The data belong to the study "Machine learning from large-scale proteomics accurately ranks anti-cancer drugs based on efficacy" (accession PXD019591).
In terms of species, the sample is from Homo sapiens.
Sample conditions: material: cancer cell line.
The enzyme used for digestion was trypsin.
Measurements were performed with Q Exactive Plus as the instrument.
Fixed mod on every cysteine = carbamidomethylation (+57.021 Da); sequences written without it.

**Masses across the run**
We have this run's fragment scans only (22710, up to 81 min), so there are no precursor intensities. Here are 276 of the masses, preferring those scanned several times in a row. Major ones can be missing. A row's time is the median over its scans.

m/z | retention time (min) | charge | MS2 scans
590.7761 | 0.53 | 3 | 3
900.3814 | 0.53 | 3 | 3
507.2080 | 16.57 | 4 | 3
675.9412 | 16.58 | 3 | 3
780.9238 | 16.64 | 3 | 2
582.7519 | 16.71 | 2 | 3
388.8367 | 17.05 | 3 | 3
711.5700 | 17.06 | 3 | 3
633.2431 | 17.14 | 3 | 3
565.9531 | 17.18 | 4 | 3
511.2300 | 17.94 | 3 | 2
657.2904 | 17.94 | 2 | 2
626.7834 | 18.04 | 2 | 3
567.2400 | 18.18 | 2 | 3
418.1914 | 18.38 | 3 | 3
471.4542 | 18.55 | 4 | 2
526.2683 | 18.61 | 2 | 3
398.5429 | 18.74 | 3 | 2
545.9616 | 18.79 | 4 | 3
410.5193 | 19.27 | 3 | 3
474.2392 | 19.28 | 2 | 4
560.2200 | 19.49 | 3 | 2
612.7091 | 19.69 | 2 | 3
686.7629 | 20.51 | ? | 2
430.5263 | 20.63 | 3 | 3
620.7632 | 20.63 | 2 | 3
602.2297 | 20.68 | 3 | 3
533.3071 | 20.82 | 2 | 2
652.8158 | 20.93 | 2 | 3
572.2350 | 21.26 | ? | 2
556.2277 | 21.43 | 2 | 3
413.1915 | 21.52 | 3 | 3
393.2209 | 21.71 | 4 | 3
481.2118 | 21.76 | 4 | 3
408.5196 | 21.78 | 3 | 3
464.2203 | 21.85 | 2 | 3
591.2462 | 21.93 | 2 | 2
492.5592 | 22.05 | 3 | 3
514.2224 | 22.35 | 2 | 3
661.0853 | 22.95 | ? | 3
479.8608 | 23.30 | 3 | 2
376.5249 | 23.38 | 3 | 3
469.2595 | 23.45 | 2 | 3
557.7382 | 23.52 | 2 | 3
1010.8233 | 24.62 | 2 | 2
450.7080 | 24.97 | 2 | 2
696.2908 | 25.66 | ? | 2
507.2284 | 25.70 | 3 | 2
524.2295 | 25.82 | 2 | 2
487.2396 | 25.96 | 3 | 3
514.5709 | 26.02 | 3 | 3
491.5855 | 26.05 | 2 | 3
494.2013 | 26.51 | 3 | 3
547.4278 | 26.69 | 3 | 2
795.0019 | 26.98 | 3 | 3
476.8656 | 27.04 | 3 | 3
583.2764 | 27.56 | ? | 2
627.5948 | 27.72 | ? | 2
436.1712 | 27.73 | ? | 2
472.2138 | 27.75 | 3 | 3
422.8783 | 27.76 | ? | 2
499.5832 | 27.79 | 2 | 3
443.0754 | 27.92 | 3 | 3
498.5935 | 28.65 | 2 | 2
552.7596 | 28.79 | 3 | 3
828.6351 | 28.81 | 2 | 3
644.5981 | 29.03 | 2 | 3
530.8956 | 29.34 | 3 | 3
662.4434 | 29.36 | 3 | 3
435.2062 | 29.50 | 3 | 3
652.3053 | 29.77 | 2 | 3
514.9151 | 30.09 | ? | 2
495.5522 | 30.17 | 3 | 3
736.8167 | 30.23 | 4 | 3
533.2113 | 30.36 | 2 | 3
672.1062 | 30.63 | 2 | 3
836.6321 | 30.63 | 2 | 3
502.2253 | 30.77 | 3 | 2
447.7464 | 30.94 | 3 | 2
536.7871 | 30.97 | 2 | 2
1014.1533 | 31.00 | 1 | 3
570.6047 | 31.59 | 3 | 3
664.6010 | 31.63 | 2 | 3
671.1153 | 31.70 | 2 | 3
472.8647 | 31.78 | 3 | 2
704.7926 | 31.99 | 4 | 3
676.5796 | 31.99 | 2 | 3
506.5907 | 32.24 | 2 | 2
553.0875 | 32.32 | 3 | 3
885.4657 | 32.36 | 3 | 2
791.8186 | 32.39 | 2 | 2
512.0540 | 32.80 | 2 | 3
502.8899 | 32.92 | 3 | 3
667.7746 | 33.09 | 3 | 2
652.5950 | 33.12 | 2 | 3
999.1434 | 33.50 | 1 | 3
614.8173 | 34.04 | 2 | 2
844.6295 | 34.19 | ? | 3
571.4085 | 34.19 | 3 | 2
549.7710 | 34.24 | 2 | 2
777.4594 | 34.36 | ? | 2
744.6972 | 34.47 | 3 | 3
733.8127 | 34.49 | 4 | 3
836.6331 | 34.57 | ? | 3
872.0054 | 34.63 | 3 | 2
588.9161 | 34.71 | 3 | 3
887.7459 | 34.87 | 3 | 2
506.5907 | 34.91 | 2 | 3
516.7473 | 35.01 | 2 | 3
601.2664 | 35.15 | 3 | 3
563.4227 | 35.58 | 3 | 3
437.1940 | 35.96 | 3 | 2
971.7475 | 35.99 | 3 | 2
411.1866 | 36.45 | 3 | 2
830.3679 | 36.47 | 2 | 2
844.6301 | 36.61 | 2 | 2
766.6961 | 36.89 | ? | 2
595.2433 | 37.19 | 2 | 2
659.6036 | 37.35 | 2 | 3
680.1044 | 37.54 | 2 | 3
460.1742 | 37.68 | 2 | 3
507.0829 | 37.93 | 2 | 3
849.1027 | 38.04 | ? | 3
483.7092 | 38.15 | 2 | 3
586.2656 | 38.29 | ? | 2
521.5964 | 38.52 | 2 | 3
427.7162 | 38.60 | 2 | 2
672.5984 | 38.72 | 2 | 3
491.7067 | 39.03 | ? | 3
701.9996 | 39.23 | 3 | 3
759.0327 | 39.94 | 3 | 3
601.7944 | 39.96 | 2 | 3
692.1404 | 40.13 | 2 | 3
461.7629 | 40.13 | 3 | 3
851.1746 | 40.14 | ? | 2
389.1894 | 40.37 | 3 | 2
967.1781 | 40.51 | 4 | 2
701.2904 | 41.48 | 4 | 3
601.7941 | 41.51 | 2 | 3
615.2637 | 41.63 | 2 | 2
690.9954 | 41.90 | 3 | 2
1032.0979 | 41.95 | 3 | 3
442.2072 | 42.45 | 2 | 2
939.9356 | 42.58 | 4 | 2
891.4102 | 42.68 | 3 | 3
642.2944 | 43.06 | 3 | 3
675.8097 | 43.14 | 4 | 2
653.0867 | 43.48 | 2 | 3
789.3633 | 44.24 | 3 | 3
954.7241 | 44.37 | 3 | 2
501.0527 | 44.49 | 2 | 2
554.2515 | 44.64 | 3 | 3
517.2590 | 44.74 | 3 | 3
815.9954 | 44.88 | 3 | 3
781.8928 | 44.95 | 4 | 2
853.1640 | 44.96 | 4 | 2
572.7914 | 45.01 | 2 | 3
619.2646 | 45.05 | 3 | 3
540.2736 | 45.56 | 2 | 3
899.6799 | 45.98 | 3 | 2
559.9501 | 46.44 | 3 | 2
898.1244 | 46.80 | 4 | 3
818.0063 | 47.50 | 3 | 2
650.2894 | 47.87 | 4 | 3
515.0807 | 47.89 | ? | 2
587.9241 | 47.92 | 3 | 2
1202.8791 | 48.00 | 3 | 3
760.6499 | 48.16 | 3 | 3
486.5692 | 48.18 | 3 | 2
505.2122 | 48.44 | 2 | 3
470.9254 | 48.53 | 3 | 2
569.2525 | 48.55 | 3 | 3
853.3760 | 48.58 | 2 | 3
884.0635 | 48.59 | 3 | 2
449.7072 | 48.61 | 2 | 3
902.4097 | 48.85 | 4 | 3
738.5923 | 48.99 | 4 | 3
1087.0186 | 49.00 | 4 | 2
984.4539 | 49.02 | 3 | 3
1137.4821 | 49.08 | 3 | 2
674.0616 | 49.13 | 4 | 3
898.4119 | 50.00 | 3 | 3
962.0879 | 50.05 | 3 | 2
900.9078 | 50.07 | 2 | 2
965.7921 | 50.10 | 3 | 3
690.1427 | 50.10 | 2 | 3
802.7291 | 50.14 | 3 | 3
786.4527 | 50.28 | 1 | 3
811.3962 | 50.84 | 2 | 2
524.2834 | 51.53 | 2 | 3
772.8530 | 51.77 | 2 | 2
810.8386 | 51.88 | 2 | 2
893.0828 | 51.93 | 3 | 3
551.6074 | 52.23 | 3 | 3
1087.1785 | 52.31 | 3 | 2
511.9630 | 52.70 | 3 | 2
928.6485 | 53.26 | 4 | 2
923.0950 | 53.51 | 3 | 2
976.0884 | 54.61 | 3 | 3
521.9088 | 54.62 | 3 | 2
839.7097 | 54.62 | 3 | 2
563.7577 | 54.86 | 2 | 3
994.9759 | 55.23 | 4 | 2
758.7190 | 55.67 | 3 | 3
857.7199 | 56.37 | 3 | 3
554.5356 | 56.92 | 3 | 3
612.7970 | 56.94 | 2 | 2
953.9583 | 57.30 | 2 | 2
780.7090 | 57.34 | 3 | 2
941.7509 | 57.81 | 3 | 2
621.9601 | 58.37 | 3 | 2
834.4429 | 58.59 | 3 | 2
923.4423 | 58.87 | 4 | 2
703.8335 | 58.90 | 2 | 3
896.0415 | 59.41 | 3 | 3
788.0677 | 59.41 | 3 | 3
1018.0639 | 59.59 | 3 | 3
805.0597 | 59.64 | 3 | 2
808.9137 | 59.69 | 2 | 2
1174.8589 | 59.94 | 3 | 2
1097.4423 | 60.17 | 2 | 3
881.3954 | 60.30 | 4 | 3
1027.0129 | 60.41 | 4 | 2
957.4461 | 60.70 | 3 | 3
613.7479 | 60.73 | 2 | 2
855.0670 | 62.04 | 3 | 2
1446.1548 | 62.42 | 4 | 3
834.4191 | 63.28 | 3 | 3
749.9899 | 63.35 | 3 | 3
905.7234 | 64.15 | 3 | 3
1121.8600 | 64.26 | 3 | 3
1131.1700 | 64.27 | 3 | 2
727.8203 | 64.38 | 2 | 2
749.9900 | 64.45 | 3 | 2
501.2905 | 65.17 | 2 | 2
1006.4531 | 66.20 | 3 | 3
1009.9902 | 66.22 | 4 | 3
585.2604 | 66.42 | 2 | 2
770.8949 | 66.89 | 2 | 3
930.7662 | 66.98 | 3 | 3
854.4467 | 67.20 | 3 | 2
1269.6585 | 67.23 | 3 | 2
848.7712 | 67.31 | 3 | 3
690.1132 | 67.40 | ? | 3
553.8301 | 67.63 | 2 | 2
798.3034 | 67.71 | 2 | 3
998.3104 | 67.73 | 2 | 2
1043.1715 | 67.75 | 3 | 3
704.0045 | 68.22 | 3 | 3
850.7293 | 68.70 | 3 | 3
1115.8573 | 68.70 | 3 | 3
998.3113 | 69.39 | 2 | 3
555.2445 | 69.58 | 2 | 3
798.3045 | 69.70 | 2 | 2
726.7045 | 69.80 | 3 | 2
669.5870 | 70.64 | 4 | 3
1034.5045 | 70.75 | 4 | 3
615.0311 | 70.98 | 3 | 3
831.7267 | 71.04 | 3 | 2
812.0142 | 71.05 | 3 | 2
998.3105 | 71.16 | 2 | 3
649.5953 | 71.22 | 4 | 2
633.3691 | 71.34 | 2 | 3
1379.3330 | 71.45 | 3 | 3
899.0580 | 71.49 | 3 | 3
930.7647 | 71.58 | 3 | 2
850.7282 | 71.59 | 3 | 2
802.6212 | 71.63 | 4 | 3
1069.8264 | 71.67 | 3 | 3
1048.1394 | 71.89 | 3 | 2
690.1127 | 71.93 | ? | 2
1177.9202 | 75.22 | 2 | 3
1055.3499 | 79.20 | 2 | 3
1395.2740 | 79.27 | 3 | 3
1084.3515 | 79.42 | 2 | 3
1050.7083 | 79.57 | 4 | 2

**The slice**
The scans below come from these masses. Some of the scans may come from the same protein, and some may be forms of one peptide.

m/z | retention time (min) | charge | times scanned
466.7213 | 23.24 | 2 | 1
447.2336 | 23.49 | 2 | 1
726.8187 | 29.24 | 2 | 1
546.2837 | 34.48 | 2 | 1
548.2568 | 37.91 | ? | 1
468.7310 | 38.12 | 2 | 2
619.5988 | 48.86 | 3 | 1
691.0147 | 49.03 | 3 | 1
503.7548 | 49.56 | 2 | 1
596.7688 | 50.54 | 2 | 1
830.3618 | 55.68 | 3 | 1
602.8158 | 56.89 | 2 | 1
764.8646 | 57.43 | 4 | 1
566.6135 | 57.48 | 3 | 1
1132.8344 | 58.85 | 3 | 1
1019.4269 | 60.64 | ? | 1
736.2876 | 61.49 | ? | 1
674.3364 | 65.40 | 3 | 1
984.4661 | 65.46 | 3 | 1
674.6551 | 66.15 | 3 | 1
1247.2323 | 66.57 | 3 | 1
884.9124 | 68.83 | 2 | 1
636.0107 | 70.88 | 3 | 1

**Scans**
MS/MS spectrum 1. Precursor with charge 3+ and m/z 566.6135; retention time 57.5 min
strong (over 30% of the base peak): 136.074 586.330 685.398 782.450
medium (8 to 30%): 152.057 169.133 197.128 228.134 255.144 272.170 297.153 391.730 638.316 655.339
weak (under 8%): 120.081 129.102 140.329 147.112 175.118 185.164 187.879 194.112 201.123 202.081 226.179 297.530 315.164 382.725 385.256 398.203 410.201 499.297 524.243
Peptide matches: {"NLSGST(+79.97)LYPVSNIPR": "about even, 50%", "NLSGS(+79.97)TLYPVSNIPR": "less likely, 35%", "NLS(+79.97)GSTLYPVSNIPR": "less likely, 10%"}
The site of the modification is ambiguous.
Protein: DNA-binding protein RFX7 (RFX7, Q2KHR2)
Peak annotations (top candidate): 175.12 y1, 272.17 y2, 385.26 y3, 499.30 y4, 586.33 y5, 685.40 y6, 782.45 y7, 391.73 y7^2, 228.13 b2, 315.16 b3, 255.14 y2-NH3, 382.73 y7-H2O^2, 297.15 b3-H2O, 655.34 b7-H3PO4, 169.13 int. PV-CO, 197.13 int. PV, 201.12 int. LS, 202.08 int. SN, 398.20 int. PVSN, 136.07 Imm-Y

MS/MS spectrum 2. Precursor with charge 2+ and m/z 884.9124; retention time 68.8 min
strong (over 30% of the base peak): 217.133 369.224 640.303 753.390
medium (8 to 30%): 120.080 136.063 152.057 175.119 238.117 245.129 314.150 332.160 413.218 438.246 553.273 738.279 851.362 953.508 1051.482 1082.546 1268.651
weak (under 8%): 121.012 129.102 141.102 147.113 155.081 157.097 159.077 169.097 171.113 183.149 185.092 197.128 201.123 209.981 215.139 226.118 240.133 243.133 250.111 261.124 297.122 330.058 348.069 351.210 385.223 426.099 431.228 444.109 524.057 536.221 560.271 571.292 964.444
Peptide matches: {"ASPFSVESLLSDS(+79.97)PPR": "almost certain, 99%"}
Protein: Homeobox protein unc-4 homolog (UNCX, A6NJT0)
Peak annotations: 175.12 y1, 369.22 y3, 536.22 y4, 738.28 y6, 851.36 y7, 964.44 y8, 1051.48 y9, 640.30 y11^2, 159.08 b2, 351.21 y3-H2O, 438.25 y4-H3PO4, 553.27 y5-H3PO4, 753.39 y7-H3PO4, 953.51 y9-H3PO4, 1082.55 y10-H3PO4, 1268.65 y12-H3PO4, 238.12 b3-H2O, 571.29 b6-H2O, 157.10 int. SP-CO, 185.09 int. SP, 201.12 int. SL, 217.13 int. PF-CO, 245.13 int. PF, 314.15 int. SPF-H2O, 332.16 int. SPF, 431.23 int. PFSV, 560.27 int. PFSVE, 120.08 Imm-F

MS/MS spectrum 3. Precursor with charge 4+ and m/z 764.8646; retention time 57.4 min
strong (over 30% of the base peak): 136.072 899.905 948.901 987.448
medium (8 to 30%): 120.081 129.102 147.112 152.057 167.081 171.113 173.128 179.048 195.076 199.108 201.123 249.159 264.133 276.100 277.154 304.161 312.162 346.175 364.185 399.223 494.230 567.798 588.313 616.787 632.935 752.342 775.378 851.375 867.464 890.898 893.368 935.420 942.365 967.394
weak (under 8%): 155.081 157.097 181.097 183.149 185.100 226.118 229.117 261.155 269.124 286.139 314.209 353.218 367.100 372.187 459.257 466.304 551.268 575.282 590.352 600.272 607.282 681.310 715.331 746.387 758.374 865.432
Peptide matches: {"LYSLLGIDLTAPSNNSSPRDS(+79.97)PCKENK": "about even, 50%", "LYSLLGIDLTAPSNNSS(+79.97)PRDSPCKENK": "less likely, 20%", "LYSLLGIDLTAPSNNS(+79.97)SPRDSPCKENK": "less likely, 10%", "LYSLLGIDLTAPS(+79.97)NNSSPRDSPCKENK": "less likely, 5%"}
The site of the modification is ambiguous.
Protein: Protein strawberry notch homolog 1 (SBNO1, A3KN83)
Peak annotations (top candidate): 147.11 y1, 261.16 y2, 775.38 y6, 942.37 y7, 948.90 y16^2, 632.94 y16^3, 277.15 b2, 364.19 b3, 590.35 b5, 129.10 y1-H2O, 372.19 y3-H2O, 851.38 y15-H3PO4^2, 899.91 y16-H3PO4^2, 935.42 y17-H3PO4^2, 346.18 b3-H2O, 459.26 b4-H2O, 249.16 a2, 286.14 int. GID, 314.21 int. SLL, 399.22 int. LGID

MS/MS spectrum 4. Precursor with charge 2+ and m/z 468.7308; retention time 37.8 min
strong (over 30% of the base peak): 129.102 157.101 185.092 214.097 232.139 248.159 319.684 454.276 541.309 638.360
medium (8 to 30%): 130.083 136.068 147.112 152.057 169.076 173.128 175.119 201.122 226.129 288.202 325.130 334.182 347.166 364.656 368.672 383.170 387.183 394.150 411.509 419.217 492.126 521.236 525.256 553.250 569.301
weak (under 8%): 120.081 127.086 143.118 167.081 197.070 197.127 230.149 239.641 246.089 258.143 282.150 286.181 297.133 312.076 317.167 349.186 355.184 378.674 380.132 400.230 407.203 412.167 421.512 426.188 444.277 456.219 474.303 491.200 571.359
Peptide matches: {"S(+79.97)PTPVLSR": "less likely, 30%", "SPT(+79.97)PVLSR": "less likely, 25%"}
The site of the modification is ambiguous.
Protein: Isoform 12 of Sorbin and SH3 domain-containing protein 1 (SORBS1, Q9BX66-12), if the peptide is right
Peak annotations (top candidate): 175.12 y1, 474.30 y4, 571.36 y5, 286.18 y5^2, 167.08 b2-H3PO4

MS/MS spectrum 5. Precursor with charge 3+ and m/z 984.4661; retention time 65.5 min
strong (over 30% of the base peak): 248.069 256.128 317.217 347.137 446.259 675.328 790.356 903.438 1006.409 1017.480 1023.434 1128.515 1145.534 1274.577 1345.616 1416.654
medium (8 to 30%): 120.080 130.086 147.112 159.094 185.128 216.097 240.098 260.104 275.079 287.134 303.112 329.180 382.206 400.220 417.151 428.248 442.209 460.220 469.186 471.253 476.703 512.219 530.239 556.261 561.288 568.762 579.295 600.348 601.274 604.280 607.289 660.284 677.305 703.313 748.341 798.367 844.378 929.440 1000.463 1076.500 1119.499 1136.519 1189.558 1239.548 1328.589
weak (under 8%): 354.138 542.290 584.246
Peptide matches: {"SCVLFNCAALASQIAAEQNLDNDEGLK": "almost certain, 99%"}
Protein: Programmed cell death 6-interacting protein (PDCD6IP, Q8WUM4)
Peak annotations: 147.11 y1, 317.22 y3, 446.26 y4, 561.29 y5, 675.33 y6, 790.36 y7, 903.44 y8, 1017.48 y9, 1145.53 y10, 1274.58 y11, 1345.62 y12, 1416.65 y13, 248.07 b2, 347.14 b3, 460.22 b4, 607.29 b5, 1023.43 b9, 1136.52 b10, 130.09 y1-NH3, 428.25 y4-H2O, 1000.46 y9-NH3, 1128.52 y10-NH3, 1328.59 y12-NH3, 442.21 b4-H2O, 1006.41 b9-NH3, 1119.50 b10-NH3, 579.30 a5, 185.13 int. AL, 216.10 int. SQ, 260.10 int. CV, 275.08 int. NC, 287.13 int. ASQ, 303.11 int. CAA, 329.18 int. SQI, 400.22 int. LASQ, 417.15 int. NCAA, 120.08 Imm-F

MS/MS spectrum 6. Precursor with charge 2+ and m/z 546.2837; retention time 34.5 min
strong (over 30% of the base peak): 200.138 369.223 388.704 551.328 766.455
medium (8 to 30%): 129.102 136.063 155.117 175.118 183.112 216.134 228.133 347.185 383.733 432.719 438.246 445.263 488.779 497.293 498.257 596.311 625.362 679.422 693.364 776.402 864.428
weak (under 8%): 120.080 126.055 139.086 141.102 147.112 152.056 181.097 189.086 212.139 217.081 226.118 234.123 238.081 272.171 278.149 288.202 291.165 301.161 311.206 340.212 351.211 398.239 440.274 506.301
Peptide matches: {"NISKLS(+79.97)PPR": "almost certain, 99%"}
Protein: Mis18-binding protein 1 (MIS18BP1, Q6P0N0)
Peak annotations: 175.12 y1, 272.17 y2, 369.22 y3, 864.43 y7, 432.72 y7^2, 228.13 b2, 351.21 y3-H2O, 438.25 y4-H3PO4, 551.33 y5-H3PO4, 679.42 y6-H3PO4, 340.21 y6-H3PO4^2, 766.46 y7-H3PO4, 383.73 y7-H3PO4^2, 440.27 y8-H3PO4^2, 625.36 b6-H3PO4, 200.14 a2, 497.29 parent-H3PO4^2, 216.13 int. SK

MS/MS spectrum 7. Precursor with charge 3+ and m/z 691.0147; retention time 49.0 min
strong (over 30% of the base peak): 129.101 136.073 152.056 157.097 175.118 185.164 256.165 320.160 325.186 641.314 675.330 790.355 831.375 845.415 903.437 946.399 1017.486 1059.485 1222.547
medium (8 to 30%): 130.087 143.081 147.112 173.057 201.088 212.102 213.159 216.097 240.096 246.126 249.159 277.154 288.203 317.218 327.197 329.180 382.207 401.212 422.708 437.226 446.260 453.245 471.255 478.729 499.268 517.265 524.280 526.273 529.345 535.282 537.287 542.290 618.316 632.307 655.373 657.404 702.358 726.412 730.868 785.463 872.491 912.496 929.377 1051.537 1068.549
Relative to scan 5, the neutral mass is about 880.35 Da lighter. Recurring here: that scan's y1, y3, y4, y6, y7, y8 and y9. Moved by the same mass: scan 5's b9 to 143.08 (b2 here), b10 to 256.17 (b3 here).
Peptide matches: {"AALASQIAAEQNLDNDEGLK": "almost certain, 99%"}
Protein: Programmed cell death 6-interacting protein (PDCD6IP, Q8WUM4)
Peak annotations: 147.11 y1, 317.22 y3, 446.26 y4, 675.33 y6, 790.36 y7, 903.44 y8, 1017.49 y9, 143.08 b2, 256.17 b3, 327.20 b4, 542.29 b6, 655.37 b7, 726.41 b8, 129.10 y1-H2O, 130.09 y1-NH3, 524.28 b6-H2O, 329.18 int. SQI

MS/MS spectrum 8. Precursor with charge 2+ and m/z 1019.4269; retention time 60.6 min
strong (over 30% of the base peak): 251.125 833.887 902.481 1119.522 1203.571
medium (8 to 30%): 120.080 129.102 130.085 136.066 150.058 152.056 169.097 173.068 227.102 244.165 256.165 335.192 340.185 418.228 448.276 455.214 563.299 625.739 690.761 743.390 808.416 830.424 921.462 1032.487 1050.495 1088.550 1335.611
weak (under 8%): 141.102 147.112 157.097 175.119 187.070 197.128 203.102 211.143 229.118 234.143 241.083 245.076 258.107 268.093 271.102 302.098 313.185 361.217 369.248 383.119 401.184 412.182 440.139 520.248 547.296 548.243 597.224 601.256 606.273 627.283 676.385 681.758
Peptide matches: {"WSPAYS(+79.97)FSSDSPLDSSPK": "highly likely, 90%", "WS(+79.97)PAYSFSSDSPLDSSPK": "less likely, 5%"}
The site of the modification is ambiguous.
Protein: Diacylglycerol lipase-beta (DAGLB, Q8NCG7)
Peak annotations (top candidate): 147.11 y1, 244.17 y2, 418.23 y4, 743.39 y7, 830.42 y8, 1032.49 y10, 1119.52 y11, 129.10 y1-H2O, 130.09 y1-NH3, 313.19 y3-H2O, 1335.61 y13-H3PO4, 833.89 y16-H3PO4^2, 120.08 Imm-F

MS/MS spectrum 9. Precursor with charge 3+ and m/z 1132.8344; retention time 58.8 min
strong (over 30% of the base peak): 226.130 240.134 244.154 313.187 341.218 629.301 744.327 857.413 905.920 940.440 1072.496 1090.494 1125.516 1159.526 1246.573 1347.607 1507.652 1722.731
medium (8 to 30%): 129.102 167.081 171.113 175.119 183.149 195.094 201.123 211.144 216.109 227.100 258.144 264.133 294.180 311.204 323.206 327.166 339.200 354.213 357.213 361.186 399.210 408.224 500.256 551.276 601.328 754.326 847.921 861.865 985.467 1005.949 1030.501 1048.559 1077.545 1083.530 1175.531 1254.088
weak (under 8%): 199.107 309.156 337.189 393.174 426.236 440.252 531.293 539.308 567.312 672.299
Peptide matches: {"IGTS(+79.97)TSFDSGIAGLSSISQCTSSSQLDETSHR": "less likely, 25%", "IGTSTS(+79.97)FDSGIAGLSSISQCTSSSQLDETSHR": "less likely, 20%", "IGTSTSFDS(+79.97)GIAGLSSISQCTSSSQLDETSHR": "less likely, 15%", "IGTST(+79.97)SFDSGIAGLSSISQCTSSSQLDETSHR": "less likely, 15%"}
The site of the modification is ambiguous.
Protein: Kinesin-like protein KIF20A (KIF20A, O95235), if the peptide is right
Peak annotations (top candidate): 175.12 y1, 399.21 y3, 500.26 y4, 629.30 y5, 744.33 y6, 857.41 y7, 985.47 y8, 1072.50 y9, 1159.53 y10, 1246.57 y11, 1347.61 y12, 1507.65 y13, 754.33 y13^2, 1722.73 y15, 861.87 y15^2, 1090.49 y20^2, 171.11 b2, 201.12 int. LS, 240.13 int. SGI-H2O, 258.14 int. SGI

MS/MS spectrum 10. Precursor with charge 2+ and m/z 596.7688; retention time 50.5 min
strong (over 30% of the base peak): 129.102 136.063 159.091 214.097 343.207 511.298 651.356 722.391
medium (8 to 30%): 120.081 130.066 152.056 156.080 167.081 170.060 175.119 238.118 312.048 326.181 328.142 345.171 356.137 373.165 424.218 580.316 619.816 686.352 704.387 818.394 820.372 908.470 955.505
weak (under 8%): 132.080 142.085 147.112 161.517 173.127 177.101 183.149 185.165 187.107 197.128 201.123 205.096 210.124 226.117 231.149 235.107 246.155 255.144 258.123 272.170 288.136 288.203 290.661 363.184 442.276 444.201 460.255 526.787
Peptide matches: {"WWAAS(+79.97)PAPAR": "almost certain, 99%"}
Protein: LEM domain-containing protein 2 (LEMD2, Q8NC56)
Peak annotations: 175.12 y1, 246.16 y2, 343.21 y3, 511.30 y5, 820.37 y8, 373.17 b2, 444.20 b3, 326.18 y3-NH3, 580.32 y6-H3PO4, 290.66 y6-H3PO4^2, 651.36 y7-H3PO4, 722.39 y8-H3PO4, 908.47 y9-H3PO4, 345.17 a2, 258.12 int. WA, 159.09 Imm-W

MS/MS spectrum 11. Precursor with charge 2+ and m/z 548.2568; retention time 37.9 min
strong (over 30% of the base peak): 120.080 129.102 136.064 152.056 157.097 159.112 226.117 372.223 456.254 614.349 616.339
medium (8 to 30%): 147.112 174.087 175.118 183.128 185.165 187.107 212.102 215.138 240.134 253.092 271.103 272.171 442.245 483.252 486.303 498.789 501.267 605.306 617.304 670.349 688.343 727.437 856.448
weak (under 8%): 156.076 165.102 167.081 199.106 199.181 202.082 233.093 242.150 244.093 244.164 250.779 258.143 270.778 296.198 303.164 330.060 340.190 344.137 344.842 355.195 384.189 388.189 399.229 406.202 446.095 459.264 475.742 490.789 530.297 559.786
Peptide matches: {"NSS(+79.97)LLEPQK": "highly likely, 85%", "NS(+79.97)SLLEPQK": "less likely, 10%"}
The site of the modification is ambiguous.
Protein: Mis18-binding protein 1 (MIS18BP1, Q6P0N0)
Peak annotations (top candidate): 147.11 y1, 372.22 y3, 501.27 y4, 614.35 y5, 727.44 y6, 202.08 b2, 129.10 y1-H2O, 258.14 y2-NH3, 355.20 y3-NH3, 483.25 y4-H2O, 442.25 y8-H3PO4^2, 271.10 b3-H3PO4, 384.19 b4-H3PO4, 174.09 a2

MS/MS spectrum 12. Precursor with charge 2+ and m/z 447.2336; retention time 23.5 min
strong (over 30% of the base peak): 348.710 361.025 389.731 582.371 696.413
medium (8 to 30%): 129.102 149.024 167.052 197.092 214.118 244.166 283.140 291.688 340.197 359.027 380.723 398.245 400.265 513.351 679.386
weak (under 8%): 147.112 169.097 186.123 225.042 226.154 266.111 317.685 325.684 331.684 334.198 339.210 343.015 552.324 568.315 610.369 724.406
Peptide matches: {"VNS(+79.97)LRPK": "almost certain, 99%"}
Protein: G-patch domain and KOW motifs-containing protein (GPKOW, Q92917)
Peak annotations: 147.11 y1, 244.17 y2, 400.27 y3, 513.35 y4, 214.12 b2, 129.10 y1-H2O, 226.15 y2-H2O, 582.37 y5-H3PO4, 291.69 y5-H3PO4^2, 696.41 y6-H3PO4, 348.71 y6-H3PO4^2, 197.09 b2-NH3, 283.14 b3-H3PO4, 552.32 b5-H3PO4, 186.12 a2, 398.25 parent-H3PO4^2

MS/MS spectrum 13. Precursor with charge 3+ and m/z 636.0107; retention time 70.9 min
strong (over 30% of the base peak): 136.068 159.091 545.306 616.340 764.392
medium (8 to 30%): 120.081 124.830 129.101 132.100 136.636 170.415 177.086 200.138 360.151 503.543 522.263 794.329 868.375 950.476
Peptide matches: {"(+43.01)-ELVHLEWLNLAGNNLK": "less likely, 35%"}
Protein: Centrosomal protein of 97 kDa (CEP97, Q8IW35), if the peptide is right
Peak annotations: 545.31 y5, 616.34 y6, 522.26 b4, 764.39 b6, 950.48 b7, 129.10 y1-H2O, 159.09 Imm-W

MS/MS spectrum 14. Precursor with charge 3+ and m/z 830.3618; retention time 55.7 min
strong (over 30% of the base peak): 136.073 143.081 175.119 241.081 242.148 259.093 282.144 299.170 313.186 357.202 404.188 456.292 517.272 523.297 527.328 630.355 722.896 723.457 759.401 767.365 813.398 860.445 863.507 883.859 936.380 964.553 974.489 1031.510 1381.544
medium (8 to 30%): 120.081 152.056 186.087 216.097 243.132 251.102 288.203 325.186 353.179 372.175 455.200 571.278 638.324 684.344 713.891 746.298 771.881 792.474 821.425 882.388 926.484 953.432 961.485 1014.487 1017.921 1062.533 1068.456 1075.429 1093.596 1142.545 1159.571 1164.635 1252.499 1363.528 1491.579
Peptide matches: no peptide assigned

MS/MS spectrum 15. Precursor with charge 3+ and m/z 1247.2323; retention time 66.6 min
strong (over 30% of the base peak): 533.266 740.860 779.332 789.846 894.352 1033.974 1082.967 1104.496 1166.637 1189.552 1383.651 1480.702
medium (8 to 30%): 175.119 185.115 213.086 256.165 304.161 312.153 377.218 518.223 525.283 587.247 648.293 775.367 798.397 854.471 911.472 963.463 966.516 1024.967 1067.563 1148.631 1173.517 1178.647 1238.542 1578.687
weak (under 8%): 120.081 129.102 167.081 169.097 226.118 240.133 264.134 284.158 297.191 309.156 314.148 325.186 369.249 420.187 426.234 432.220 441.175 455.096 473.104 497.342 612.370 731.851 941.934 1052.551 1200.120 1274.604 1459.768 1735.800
Peptide matches: {"LAALKDEPQTVPDVPSFGES(+79.97)PPLS(+79.97)PIDMDTQER": "about even, 55%", "LAALKDEPQTVPDVPS(+79.97)FGESPPLS(+79.97)PIDMDTQER": "about even, 45%"}
The site of the modification is ambiguous.
Protein: Transcription factor JunD (JUND, P17535)
Peak annotations (top candidate): 175.12 y1, 304.16 y2, 432.22 y3, 533.27 y4, 648.29 y5, 779.33 y6, 894.35 y7, 1104.50 y9, 1578.69 y13, 789.85 y13^2, 256.17 b3, 369.25 b4, 497.34 b5, 612.37 b6, 966.52 b9, 1067.56 b10, 1166.64 b11, 1173.52 y10-H3PO4, 1383.65 y12-H3PO4, 1480.70 y13-H3PO4, 740.86 y13-H3PO4^2, 1082.97 y19-H3PO4^2, 1238.54 y22-H3PO4^2, 525.28 b10-H2O^2, 1148.63 b11-H2O, 1459.77 b14-H2O, 213.09 int. PD, 226.12 int. PQ, 284.16 int. VPS, 312.15 int. VPD, 426.23 int. PQTV, 518.22 int. PSFGE, 120.08 Imm-F

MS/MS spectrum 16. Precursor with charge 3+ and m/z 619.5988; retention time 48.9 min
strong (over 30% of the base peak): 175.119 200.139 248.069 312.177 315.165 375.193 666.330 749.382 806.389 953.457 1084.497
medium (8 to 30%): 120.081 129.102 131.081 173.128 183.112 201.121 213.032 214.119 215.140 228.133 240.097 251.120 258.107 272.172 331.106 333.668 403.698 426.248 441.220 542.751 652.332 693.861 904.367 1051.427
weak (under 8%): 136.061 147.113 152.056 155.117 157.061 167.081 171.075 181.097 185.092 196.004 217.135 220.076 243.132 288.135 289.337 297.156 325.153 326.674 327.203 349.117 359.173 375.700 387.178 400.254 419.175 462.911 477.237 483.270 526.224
Peptide matches: {"SCTVNIMFGT(+79.97)PQEHR": "almost certain, 99%"}
Protein: Nuclear receptor coactivator 5 (NCOA5, Q9HCD5)
Peak annotations: 175.12 y1, 312.18 y2, 441.22 y3, 666.33 y5, 333.67 y5^2, 904.37 y7, 1051.43 y8, 526.22 y8^2, 248.07 b2, 349.12 b3, 325.15 y5-NH3^2, 806.39 y7-H3PO4, 403.70 y7-H3PO4^2, 953.46 y8-H3PO4, 1084.50 y9-H3PO4, 542.75 y9-H3PO4^2, 331.11 b3-H2O, 220.08 a2, 173.13 int. TV-CO, 183.11 int. TV-H2O, 200.14 int. NI-CO, 201.12 int. TV, 214.12 int. VN, 228.13 int. NI, 240.10 int. QE-H2O, 258.11 int. QE, 297.16 int. TVN-H2O, 315.17 int. TVN, 327.20 int. VNI, 359.17 int. NIM, 120.08 Imm-F

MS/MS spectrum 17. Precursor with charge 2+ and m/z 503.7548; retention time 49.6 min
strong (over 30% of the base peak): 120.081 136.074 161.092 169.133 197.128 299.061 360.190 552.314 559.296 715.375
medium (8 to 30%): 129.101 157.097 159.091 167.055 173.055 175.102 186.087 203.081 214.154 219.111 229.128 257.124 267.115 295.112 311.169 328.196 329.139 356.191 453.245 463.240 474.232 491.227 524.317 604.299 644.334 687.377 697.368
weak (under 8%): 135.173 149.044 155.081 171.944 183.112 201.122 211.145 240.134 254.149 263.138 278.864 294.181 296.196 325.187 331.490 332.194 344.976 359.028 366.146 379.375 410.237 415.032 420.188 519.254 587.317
Peptide matches: no reliable match

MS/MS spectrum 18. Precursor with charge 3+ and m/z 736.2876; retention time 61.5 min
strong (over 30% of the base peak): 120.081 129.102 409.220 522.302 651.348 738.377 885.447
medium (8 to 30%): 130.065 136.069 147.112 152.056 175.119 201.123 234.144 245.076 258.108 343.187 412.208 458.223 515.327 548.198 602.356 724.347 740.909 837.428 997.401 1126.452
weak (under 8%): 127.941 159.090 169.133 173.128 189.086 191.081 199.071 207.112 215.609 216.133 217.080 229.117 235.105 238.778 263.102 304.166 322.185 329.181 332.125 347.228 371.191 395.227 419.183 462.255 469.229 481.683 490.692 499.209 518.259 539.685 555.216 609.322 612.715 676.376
Peptide matches: {"RWS(+79.97)GNES(+79.97)TDEFSELSFR": "about even, 50%", "RWS(+79.97)GNEST(+79.97)DEFSELSFR": "about even, 40%", "RWSGNES(+79.97)T(+79.97)DEFSELSFR": "less likely, 10%"}
The site of the modification is ambiguous.
Protein: Leucine-rich repeat and calponin homology domain-containing protein 4 (LRCH4, O75427)
Peak annotations (top candidate): 175.12 y1, 322.19 y2, 409.22 y3, 522.30 y4, 651.35 y5, 738.38 y6, 885.45 y7, 343.19 b2, 412.21 b3-H3PO4, 469.23 b4-H3PO4, 332.13 b5-H2O^2, 548.20 b9-H3PO4^2, 612.72 b10-H3PO4^2, 173.13 int. LS-CO, 189.09 int. TD-CO, 199.07 int. TD-H2O, 201.12 int. LS, 207.11 int. FS-CO, 217.08 int. TD, 235.11 int. FS, 245.08 int. DE, 120.08 Imm-F, 159.09 Imm-W

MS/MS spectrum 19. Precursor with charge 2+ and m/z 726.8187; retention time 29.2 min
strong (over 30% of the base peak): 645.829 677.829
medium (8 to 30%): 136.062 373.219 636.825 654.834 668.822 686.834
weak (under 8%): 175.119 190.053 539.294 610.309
Peptide matches: {"(+42.01)-M(+15.99)NTAPSRPS(+79.97)PTR": "more likely than not, 80%", "(+42.01)-M(+15.99)NTAPS(+79.97)RPSPTR": "less likely, 10%"}
The site of the modification is ambiguous.
Protein: Nuclear receptor coactivator 5 (NCOA5, Q9HCD5)
Peak annotations (top candidate): 175.12 y1, 373.22 y3, 190.05 b1, 539.29 y5-H3PO4, 677.83 parent-H3PO4^2

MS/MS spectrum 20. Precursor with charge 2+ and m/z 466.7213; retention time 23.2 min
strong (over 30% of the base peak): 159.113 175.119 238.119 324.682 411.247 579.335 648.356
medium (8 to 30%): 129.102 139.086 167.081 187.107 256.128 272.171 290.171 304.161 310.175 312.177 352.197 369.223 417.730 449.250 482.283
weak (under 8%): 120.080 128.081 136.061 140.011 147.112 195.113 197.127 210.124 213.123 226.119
Peptide matches: {"SVS(+79.97)PAVHR": "almost certain, 99%"}
Protein: DNA-binding protein RFX7 (RFX7, Q2KHR2)
Peak annotations: 175.12 y1, 312.18 y2, 411.25 y3, 482.28 y4, 579.34 y5, 290.17 y5^2, 187.11 b2, 648.36 y6-H3PO4, 324.68 y6-H3PO4^2, 256.13 b3-H3PO4, 159.11 a2, 417.73 parent-H3PO4^2

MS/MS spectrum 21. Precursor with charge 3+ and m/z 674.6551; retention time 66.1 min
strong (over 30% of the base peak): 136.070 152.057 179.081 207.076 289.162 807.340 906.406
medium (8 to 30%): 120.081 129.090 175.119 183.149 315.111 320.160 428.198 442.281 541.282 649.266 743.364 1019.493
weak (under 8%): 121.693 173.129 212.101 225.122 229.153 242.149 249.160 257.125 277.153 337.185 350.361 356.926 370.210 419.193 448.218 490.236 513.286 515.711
Peptide matches: {"(+43.01)-YLQQPGCLLVGTNMDNR": "highly likely, 85%"}
Protein: Glycerol-3-phosphate phosphatase (PGP, A6NDG6)
Peak annotations: 175.12 y1, 289.16 y2, 649.27 y5, 807.34 y7, 906.41 y8, 1019.49 y9, 207.08 b1, 320.16 b2, 448.22 b3, 179.08 a1, 242.15 int. LQ, 257.13 int. QQ, 315.11 int. PGC, 370.21 int. LQQ, 428.20 int. PGCL, 541.28 int. PGCLL

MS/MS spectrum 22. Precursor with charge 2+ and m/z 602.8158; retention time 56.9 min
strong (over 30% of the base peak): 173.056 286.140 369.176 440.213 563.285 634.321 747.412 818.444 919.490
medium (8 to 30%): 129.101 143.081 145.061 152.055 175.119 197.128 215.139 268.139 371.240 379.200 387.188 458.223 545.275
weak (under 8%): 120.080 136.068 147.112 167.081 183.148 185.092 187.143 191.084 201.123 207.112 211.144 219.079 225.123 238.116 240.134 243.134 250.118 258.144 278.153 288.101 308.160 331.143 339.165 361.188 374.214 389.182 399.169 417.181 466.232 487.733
Peptide matches: {"EEKALNLEMK": "almost certain, 98%"}
Protein: WD repeat-containing protein 87 (WDR87, Q6ZQQ6)
Peak annotations: 147.11 y1, 278.15 y2, 634.32 y5, 747.41 y6, 374.21 y6^2, 818.44 y7, 387.19 b3, 458.22 b4, 129.10 y1-H2O, 389.18 y3-H2O, 369.18 b3-H2O, 440.21 b4-H2O

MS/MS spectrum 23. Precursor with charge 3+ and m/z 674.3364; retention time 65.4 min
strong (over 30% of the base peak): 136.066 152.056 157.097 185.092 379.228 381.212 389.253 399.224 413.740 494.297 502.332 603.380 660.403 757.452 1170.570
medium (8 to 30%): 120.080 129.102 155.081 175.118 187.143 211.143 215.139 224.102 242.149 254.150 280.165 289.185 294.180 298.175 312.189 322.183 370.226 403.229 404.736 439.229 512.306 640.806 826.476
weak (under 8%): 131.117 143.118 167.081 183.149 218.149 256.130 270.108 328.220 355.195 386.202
Peptide matches: {"SPLTILQDDNS(+79.97)PGTLTLR": "almost certain, 99%"}
Protein: Cell division cycle-associated protein 3 (CDCA3, Q99618)
Peak annotations: 175.12 y1, 389.25 y3, 502.33 y4, 603.38 y5, 660.40 y6, 757.45 y7, 379.23 y7^2, 185.09 b2, 298.18 b3, 399.22 b4, 512.31 b5, 370.23 y7-H2O^2, 826.48 y8-H3PO4, 413.74 y8-H3PO4^2, 1170.57 y11-H3PO4, 167.08 b2-H2O, 280.17 b3-H2O, 381.21 b4-H2O, 494.30 b5-H2O, 157.10 a2, 155.08 int. PG, 183.15 int. PL-CO, 187.14 int. LT-CO, 211.14 int. PL, 215.14 int. LT, 242.15 int. LQ, 256.13 int. PGT, 294.18 int. PLT-H2O, 312.19 int. PLT, 328.22 int. LTI

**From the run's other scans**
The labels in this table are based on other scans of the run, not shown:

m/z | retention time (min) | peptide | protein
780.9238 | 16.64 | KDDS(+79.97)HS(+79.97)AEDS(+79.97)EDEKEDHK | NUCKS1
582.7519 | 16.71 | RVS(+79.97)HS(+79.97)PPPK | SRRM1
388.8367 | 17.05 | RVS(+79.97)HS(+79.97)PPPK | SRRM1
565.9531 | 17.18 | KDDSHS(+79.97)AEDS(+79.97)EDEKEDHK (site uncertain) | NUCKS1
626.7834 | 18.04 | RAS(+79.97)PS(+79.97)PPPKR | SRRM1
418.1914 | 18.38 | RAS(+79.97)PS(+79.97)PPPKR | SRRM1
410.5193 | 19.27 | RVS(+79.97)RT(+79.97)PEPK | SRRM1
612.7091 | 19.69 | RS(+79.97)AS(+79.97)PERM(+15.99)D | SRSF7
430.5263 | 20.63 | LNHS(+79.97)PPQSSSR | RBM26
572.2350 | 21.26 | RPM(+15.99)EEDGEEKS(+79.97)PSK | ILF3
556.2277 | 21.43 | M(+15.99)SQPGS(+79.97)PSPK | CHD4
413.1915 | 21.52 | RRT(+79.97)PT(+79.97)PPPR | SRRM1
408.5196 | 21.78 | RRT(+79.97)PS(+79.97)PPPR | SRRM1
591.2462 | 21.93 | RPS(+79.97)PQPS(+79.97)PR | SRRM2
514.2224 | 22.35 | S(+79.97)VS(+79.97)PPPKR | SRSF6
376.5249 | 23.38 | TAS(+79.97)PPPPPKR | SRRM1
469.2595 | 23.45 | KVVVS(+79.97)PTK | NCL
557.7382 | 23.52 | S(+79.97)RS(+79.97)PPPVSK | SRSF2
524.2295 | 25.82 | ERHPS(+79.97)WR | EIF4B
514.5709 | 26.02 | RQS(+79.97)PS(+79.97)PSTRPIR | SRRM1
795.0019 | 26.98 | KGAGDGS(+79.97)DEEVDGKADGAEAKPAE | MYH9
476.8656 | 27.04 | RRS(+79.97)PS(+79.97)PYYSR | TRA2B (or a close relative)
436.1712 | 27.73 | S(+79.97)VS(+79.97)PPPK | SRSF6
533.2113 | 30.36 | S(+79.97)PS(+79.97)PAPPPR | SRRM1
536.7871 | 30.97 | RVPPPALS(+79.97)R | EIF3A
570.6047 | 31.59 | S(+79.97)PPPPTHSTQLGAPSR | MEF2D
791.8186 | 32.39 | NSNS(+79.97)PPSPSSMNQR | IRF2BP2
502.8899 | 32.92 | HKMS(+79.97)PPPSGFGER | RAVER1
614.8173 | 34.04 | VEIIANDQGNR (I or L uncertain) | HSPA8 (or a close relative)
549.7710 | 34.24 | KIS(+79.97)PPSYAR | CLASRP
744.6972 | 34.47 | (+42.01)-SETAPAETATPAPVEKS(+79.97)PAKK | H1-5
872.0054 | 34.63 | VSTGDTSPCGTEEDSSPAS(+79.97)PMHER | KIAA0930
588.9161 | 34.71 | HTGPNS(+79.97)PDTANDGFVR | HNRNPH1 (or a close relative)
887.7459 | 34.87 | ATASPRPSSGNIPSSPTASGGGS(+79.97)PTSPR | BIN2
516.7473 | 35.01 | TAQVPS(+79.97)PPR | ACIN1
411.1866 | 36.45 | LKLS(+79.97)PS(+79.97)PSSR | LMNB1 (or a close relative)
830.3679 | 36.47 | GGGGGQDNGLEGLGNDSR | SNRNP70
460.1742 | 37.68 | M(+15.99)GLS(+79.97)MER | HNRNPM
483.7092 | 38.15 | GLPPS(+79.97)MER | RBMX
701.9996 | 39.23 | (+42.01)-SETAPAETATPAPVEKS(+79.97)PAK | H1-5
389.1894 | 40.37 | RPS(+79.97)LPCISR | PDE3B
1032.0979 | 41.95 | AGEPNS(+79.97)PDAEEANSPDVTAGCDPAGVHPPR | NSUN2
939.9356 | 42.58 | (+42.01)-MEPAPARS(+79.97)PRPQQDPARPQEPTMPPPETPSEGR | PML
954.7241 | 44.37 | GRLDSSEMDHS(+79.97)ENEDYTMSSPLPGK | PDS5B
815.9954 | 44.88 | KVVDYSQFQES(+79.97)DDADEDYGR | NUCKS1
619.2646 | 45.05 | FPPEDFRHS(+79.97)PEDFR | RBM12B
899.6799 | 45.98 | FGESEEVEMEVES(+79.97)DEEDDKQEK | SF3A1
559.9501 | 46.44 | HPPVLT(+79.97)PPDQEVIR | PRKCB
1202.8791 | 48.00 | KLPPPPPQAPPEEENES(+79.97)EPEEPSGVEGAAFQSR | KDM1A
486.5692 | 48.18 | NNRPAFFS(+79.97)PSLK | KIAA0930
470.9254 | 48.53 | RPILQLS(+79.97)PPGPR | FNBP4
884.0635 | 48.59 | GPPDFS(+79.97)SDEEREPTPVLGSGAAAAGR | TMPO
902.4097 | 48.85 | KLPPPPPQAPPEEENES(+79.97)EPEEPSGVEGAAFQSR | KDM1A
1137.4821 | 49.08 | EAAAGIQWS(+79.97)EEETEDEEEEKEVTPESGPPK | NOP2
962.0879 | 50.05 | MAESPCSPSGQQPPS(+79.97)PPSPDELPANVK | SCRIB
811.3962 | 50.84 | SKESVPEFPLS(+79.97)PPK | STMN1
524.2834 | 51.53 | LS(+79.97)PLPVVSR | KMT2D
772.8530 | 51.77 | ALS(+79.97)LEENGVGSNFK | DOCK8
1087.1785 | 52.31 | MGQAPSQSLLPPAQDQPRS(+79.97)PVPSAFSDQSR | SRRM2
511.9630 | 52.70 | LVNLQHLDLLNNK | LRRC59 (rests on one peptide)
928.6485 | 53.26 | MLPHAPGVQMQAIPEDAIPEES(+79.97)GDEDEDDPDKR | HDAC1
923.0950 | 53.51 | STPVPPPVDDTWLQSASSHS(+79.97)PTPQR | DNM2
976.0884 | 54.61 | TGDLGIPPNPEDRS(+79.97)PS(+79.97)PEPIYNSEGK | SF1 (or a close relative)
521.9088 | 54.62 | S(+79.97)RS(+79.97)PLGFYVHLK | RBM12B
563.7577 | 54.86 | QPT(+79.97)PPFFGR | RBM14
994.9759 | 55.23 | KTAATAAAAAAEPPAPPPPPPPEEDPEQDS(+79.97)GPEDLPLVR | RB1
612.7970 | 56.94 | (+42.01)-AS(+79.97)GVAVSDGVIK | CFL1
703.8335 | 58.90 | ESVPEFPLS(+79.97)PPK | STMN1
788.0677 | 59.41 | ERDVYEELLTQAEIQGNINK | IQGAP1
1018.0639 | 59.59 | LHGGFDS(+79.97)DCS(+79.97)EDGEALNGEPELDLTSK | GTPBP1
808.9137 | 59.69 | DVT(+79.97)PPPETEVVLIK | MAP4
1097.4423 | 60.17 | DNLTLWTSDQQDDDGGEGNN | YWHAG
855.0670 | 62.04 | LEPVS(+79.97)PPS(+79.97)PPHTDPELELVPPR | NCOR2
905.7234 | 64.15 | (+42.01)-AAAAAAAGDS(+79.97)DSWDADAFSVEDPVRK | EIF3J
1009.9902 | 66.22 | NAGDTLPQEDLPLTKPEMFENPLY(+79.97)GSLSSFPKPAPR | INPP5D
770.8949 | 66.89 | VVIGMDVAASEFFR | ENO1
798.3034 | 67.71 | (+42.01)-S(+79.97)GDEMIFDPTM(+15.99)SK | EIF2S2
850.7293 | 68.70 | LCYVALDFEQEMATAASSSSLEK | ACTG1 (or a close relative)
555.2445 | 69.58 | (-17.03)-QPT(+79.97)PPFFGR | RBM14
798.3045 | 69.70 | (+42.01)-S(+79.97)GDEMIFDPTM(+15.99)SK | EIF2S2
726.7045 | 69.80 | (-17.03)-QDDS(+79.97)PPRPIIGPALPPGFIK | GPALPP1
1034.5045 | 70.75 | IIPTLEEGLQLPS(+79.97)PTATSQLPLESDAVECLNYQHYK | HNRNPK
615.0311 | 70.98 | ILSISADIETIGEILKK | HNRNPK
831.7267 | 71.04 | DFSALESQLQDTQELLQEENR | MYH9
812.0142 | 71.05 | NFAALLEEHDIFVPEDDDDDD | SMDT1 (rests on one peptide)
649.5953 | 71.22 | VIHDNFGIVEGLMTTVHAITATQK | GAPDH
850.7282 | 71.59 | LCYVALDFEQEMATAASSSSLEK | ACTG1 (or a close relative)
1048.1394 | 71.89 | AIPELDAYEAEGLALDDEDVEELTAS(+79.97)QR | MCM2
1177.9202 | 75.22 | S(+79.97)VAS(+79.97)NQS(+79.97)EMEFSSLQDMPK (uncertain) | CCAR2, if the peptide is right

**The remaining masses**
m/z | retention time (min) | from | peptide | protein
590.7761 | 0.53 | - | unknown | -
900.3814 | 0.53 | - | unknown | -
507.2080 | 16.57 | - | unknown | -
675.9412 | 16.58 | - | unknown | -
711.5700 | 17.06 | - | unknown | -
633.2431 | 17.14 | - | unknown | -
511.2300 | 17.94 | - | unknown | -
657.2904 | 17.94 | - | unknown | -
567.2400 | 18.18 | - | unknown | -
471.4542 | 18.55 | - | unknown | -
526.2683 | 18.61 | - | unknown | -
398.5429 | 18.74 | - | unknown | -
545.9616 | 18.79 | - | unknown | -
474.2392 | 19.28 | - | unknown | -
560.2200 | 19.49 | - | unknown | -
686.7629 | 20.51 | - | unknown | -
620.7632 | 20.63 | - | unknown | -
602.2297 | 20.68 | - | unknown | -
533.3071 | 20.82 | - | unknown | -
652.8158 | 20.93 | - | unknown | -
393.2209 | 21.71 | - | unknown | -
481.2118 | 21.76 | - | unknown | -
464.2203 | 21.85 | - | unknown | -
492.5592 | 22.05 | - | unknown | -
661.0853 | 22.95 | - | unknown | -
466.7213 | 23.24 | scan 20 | SVS(+79.97)PAVHR | RFX7
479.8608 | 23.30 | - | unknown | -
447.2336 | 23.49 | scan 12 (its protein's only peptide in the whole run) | VNS(+79.97)LRPK | GPKOW (rests on one peptide)
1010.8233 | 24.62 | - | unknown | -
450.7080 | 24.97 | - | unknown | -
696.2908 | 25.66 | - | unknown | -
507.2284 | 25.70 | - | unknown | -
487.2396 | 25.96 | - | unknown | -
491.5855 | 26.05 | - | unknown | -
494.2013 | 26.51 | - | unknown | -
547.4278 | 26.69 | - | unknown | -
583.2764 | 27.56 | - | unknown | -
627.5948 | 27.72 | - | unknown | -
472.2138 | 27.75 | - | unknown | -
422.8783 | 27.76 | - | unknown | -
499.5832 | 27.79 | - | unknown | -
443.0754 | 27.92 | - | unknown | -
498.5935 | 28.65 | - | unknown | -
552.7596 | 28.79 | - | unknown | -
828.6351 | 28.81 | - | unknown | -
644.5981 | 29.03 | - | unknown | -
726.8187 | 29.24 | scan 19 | (+42.01)-M(+15.99)NTAPSRPS(+79.97)PTR (site uncertain) | NCOA5
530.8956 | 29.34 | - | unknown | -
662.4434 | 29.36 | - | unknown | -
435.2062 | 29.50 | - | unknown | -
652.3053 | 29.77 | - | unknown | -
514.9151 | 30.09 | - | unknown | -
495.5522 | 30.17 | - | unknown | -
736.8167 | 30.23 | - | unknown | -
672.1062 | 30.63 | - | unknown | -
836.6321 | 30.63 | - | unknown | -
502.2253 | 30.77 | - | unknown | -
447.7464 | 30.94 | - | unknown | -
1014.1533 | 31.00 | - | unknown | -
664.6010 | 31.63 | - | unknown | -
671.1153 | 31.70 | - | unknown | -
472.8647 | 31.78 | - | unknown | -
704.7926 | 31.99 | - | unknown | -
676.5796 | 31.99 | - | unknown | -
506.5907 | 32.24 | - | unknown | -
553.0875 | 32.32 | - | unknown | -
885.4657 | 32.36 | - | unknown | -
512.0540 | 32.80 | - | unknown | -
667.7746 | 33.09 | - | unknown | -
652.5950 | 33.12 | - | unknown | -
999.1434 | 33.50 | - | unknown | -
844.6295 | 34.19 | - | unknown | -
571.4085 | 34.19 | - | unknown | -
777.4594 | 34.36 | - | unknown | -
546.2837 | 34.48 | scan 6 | NISKLS(+79.97)PPR | MIS18BP1
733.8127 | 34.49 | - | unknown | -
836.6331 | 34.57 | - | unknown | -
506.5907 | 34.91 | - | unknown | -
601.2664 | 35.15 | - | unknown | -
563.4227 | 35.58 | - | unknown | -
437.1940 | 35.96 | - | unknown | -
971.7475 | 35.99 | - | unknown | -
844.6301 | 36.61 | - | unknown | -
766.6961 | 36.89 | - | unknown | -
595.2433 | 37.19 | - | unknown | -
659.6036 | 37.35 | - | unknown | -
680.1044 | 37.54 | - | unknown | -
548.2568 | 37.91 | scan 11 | NSS(+79.97)LLEPQK (site uncertain) | MIS18BP1
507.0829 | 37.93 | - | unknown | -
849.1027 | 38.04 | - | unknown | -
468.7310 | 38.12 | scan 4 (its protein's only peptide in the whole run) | S(+79.97)PTPVLSR (only a guess) | SORBS1, if the peptide is right (rests on one peptide)
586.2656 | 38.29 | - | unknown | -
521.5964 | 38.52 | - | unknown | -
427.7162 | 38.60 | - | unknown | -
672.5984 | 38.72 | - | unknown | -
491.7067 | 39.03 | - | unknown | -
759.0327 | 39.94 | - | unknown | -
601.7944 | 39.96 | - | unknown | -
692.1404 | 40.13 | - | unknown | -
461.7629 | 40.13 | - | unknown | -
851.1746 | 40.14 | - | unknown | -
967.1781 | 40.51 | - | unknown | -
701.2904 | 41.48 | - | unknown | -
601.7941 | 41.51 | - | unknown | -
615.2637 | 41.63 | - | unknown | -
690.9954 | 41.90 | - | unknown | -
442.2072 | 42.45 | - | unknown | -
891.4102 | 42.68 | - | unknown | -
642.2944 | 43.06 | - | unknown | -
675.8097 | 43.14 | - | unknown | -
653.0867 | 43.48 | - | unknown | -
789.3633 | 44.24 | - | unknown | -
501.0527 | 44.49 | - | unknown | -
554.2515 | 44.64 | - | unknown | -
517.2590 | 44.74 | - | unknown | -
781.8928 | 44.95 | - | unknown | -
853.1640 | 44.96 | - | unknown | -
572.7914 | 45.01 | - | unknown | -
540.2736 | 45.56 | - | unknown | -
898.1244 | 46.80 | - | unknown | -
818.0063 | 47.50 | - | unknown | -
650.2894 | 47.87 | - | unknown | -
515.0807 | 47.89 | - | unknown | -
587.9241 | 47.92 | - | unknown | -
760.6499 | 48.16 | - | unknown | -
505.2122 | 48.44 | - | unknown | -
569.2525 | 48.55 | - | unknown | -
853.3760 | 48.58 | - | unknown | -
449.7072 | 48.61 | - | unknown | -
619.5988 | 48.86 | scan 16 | SCTVNIMFGT(+79.97)PQEHR | NCOA5
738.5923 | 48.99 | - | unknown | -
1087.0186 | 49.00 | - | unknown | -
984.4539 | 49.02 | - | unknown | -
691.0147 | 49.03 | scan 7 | AALASQIAAEQNLDNDEGLK | PDCD6IP
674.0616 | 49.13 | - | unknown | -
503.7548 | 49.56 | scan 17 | unknown | -
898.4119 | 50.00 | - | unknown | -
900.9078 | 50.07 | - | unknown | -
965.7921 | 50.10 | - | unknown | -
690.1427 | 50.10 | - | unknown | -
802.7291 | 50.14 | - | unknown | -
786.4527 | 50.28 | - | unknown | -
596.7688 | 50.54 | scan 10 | WWAAS(+79.97)PAPAR | LEMD2
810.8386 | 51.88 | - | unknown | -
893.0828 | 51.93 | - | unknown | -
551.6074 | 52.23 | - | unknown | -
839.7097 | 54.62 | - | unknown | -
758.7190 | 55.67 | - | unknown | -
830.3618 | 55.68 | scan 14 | unknown | -
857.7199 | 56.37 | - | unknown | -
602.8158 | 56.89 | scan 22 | EEKALNLEMK | WDR87
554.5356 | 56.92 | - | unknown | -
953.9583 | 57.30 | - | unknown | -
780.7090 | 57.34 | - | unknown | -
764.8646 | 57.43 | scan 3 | LYSLLGIDLTAPSNNSSPRDS(+79.97)PCKENK (site uncertain) | SBNO1
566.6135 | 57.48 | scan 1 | NLSGST(+79.97)LYPVSNIPR (site uncertain) | RFX7
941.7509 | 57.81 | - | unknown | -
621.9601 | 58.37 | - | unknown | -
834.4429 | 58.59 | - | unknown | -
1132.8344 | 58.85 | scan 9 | IGTS(+79.97)TSFDSGIAGLSSISQCTSSSQLDETSHR (only a guess) | KIF20A, if the peptide is right
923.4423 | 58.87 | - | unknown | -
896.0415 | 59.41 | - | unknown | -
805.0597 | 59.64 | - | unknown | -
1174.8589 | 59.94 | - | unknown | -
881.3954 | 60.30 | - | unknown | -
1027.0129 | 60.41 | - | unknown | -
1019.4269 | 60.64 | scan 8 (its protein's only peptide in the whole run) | WSPAYS(+79.97)FSSDSPLDSSPK (site uncertain) | DAGLB (rests on one peptide)
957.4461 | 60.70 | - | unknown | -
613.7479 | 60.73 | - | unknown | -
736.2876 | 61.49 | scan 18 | RWS(+79.97)GNES(+79.97)TDEFSELSFR (site uncertain) | LRCH4
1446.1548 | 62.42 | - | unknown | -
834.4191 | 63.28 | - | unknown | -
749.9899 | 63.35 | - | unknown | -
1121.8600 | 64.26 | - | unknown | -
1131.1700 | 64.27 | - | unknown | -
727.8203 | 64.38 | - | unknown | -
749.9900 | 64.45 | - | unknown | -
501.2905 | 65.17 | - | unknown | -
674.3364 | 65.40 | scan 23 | SPLTILQDDNS(+79.97)PGTLTLR | CDCA3
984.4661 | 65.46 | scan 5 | SCVLFNCAALASQIAAEQNLDNDEGLK | PDCD6IP
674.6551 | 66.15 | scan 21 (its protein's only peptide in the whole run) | (+43.01)-YLQQPGCLLVGTNMDNR | PGP (rests on one peptide)
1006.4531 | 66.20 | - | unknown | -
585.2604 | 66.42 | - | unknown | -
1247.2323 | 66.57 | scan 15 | LAALKDEPQTVPDVPSFGES(+79.97)PPLS(+79.97)PIDMDTQER (site uncertain) | JUND
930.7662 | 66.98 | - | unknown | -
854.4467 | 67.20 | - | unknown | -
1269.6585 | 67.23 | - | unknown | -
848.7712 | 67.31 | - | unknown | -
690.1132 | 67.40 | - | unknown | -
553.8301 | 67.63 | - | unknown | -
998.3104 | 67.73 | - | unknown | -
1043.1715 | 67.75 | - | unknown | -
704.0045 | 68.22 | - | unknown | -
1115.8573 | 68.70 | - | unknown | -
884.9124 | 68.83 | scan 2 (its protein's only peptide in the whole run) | ASPFSVESLLSDS(+79.97)PPR | UNCX (rests on one peptide)
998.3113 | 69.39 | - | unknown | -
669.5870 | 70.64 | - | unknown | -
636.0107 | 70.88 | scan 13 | (+43.01)-ELVHLEWLNLAGNNLK (only a guess) | CEP97, if the peptide is right
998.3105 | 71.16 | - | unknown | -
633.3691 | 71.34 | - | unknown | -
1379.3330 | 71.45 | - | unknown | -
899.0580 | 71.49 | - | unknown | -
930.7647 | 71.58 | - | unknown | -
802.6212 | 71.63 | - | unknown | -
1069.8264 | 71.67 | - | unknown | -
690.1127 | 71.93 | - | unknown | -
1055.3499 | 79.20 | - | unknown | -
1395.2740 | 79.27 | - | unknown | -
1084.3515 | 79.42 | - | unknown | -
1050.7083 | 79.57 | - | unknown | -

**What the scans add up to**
- Scans 1 and 20: 2 peptides of DNA-binding protein RFX7 (RFX7, Q2KHR2). These scans cover residues 1166-1173 and 1176-1190 of its 1460 residues.
- Scans 5 and 7: 2 peptides of Programmed cell death 6-interacting protein (PDCD6IP, Q8WUM4). These scans cover residues 121-147 of its 868 residues.
- Scans 6 and 11: 2 peptides of Mis18-binding protein 1 (MIS18BP1, Q6P0N0). These scans cover residues 133-141 and 360-368 of its 1132 residues.
- Scans 16 and 19: 2 peptides of Nuclear receptor coactivator 5 (NCOA5, Q9HCD5). These scans cover residues 1-12 and 265-279 of its 579 residues.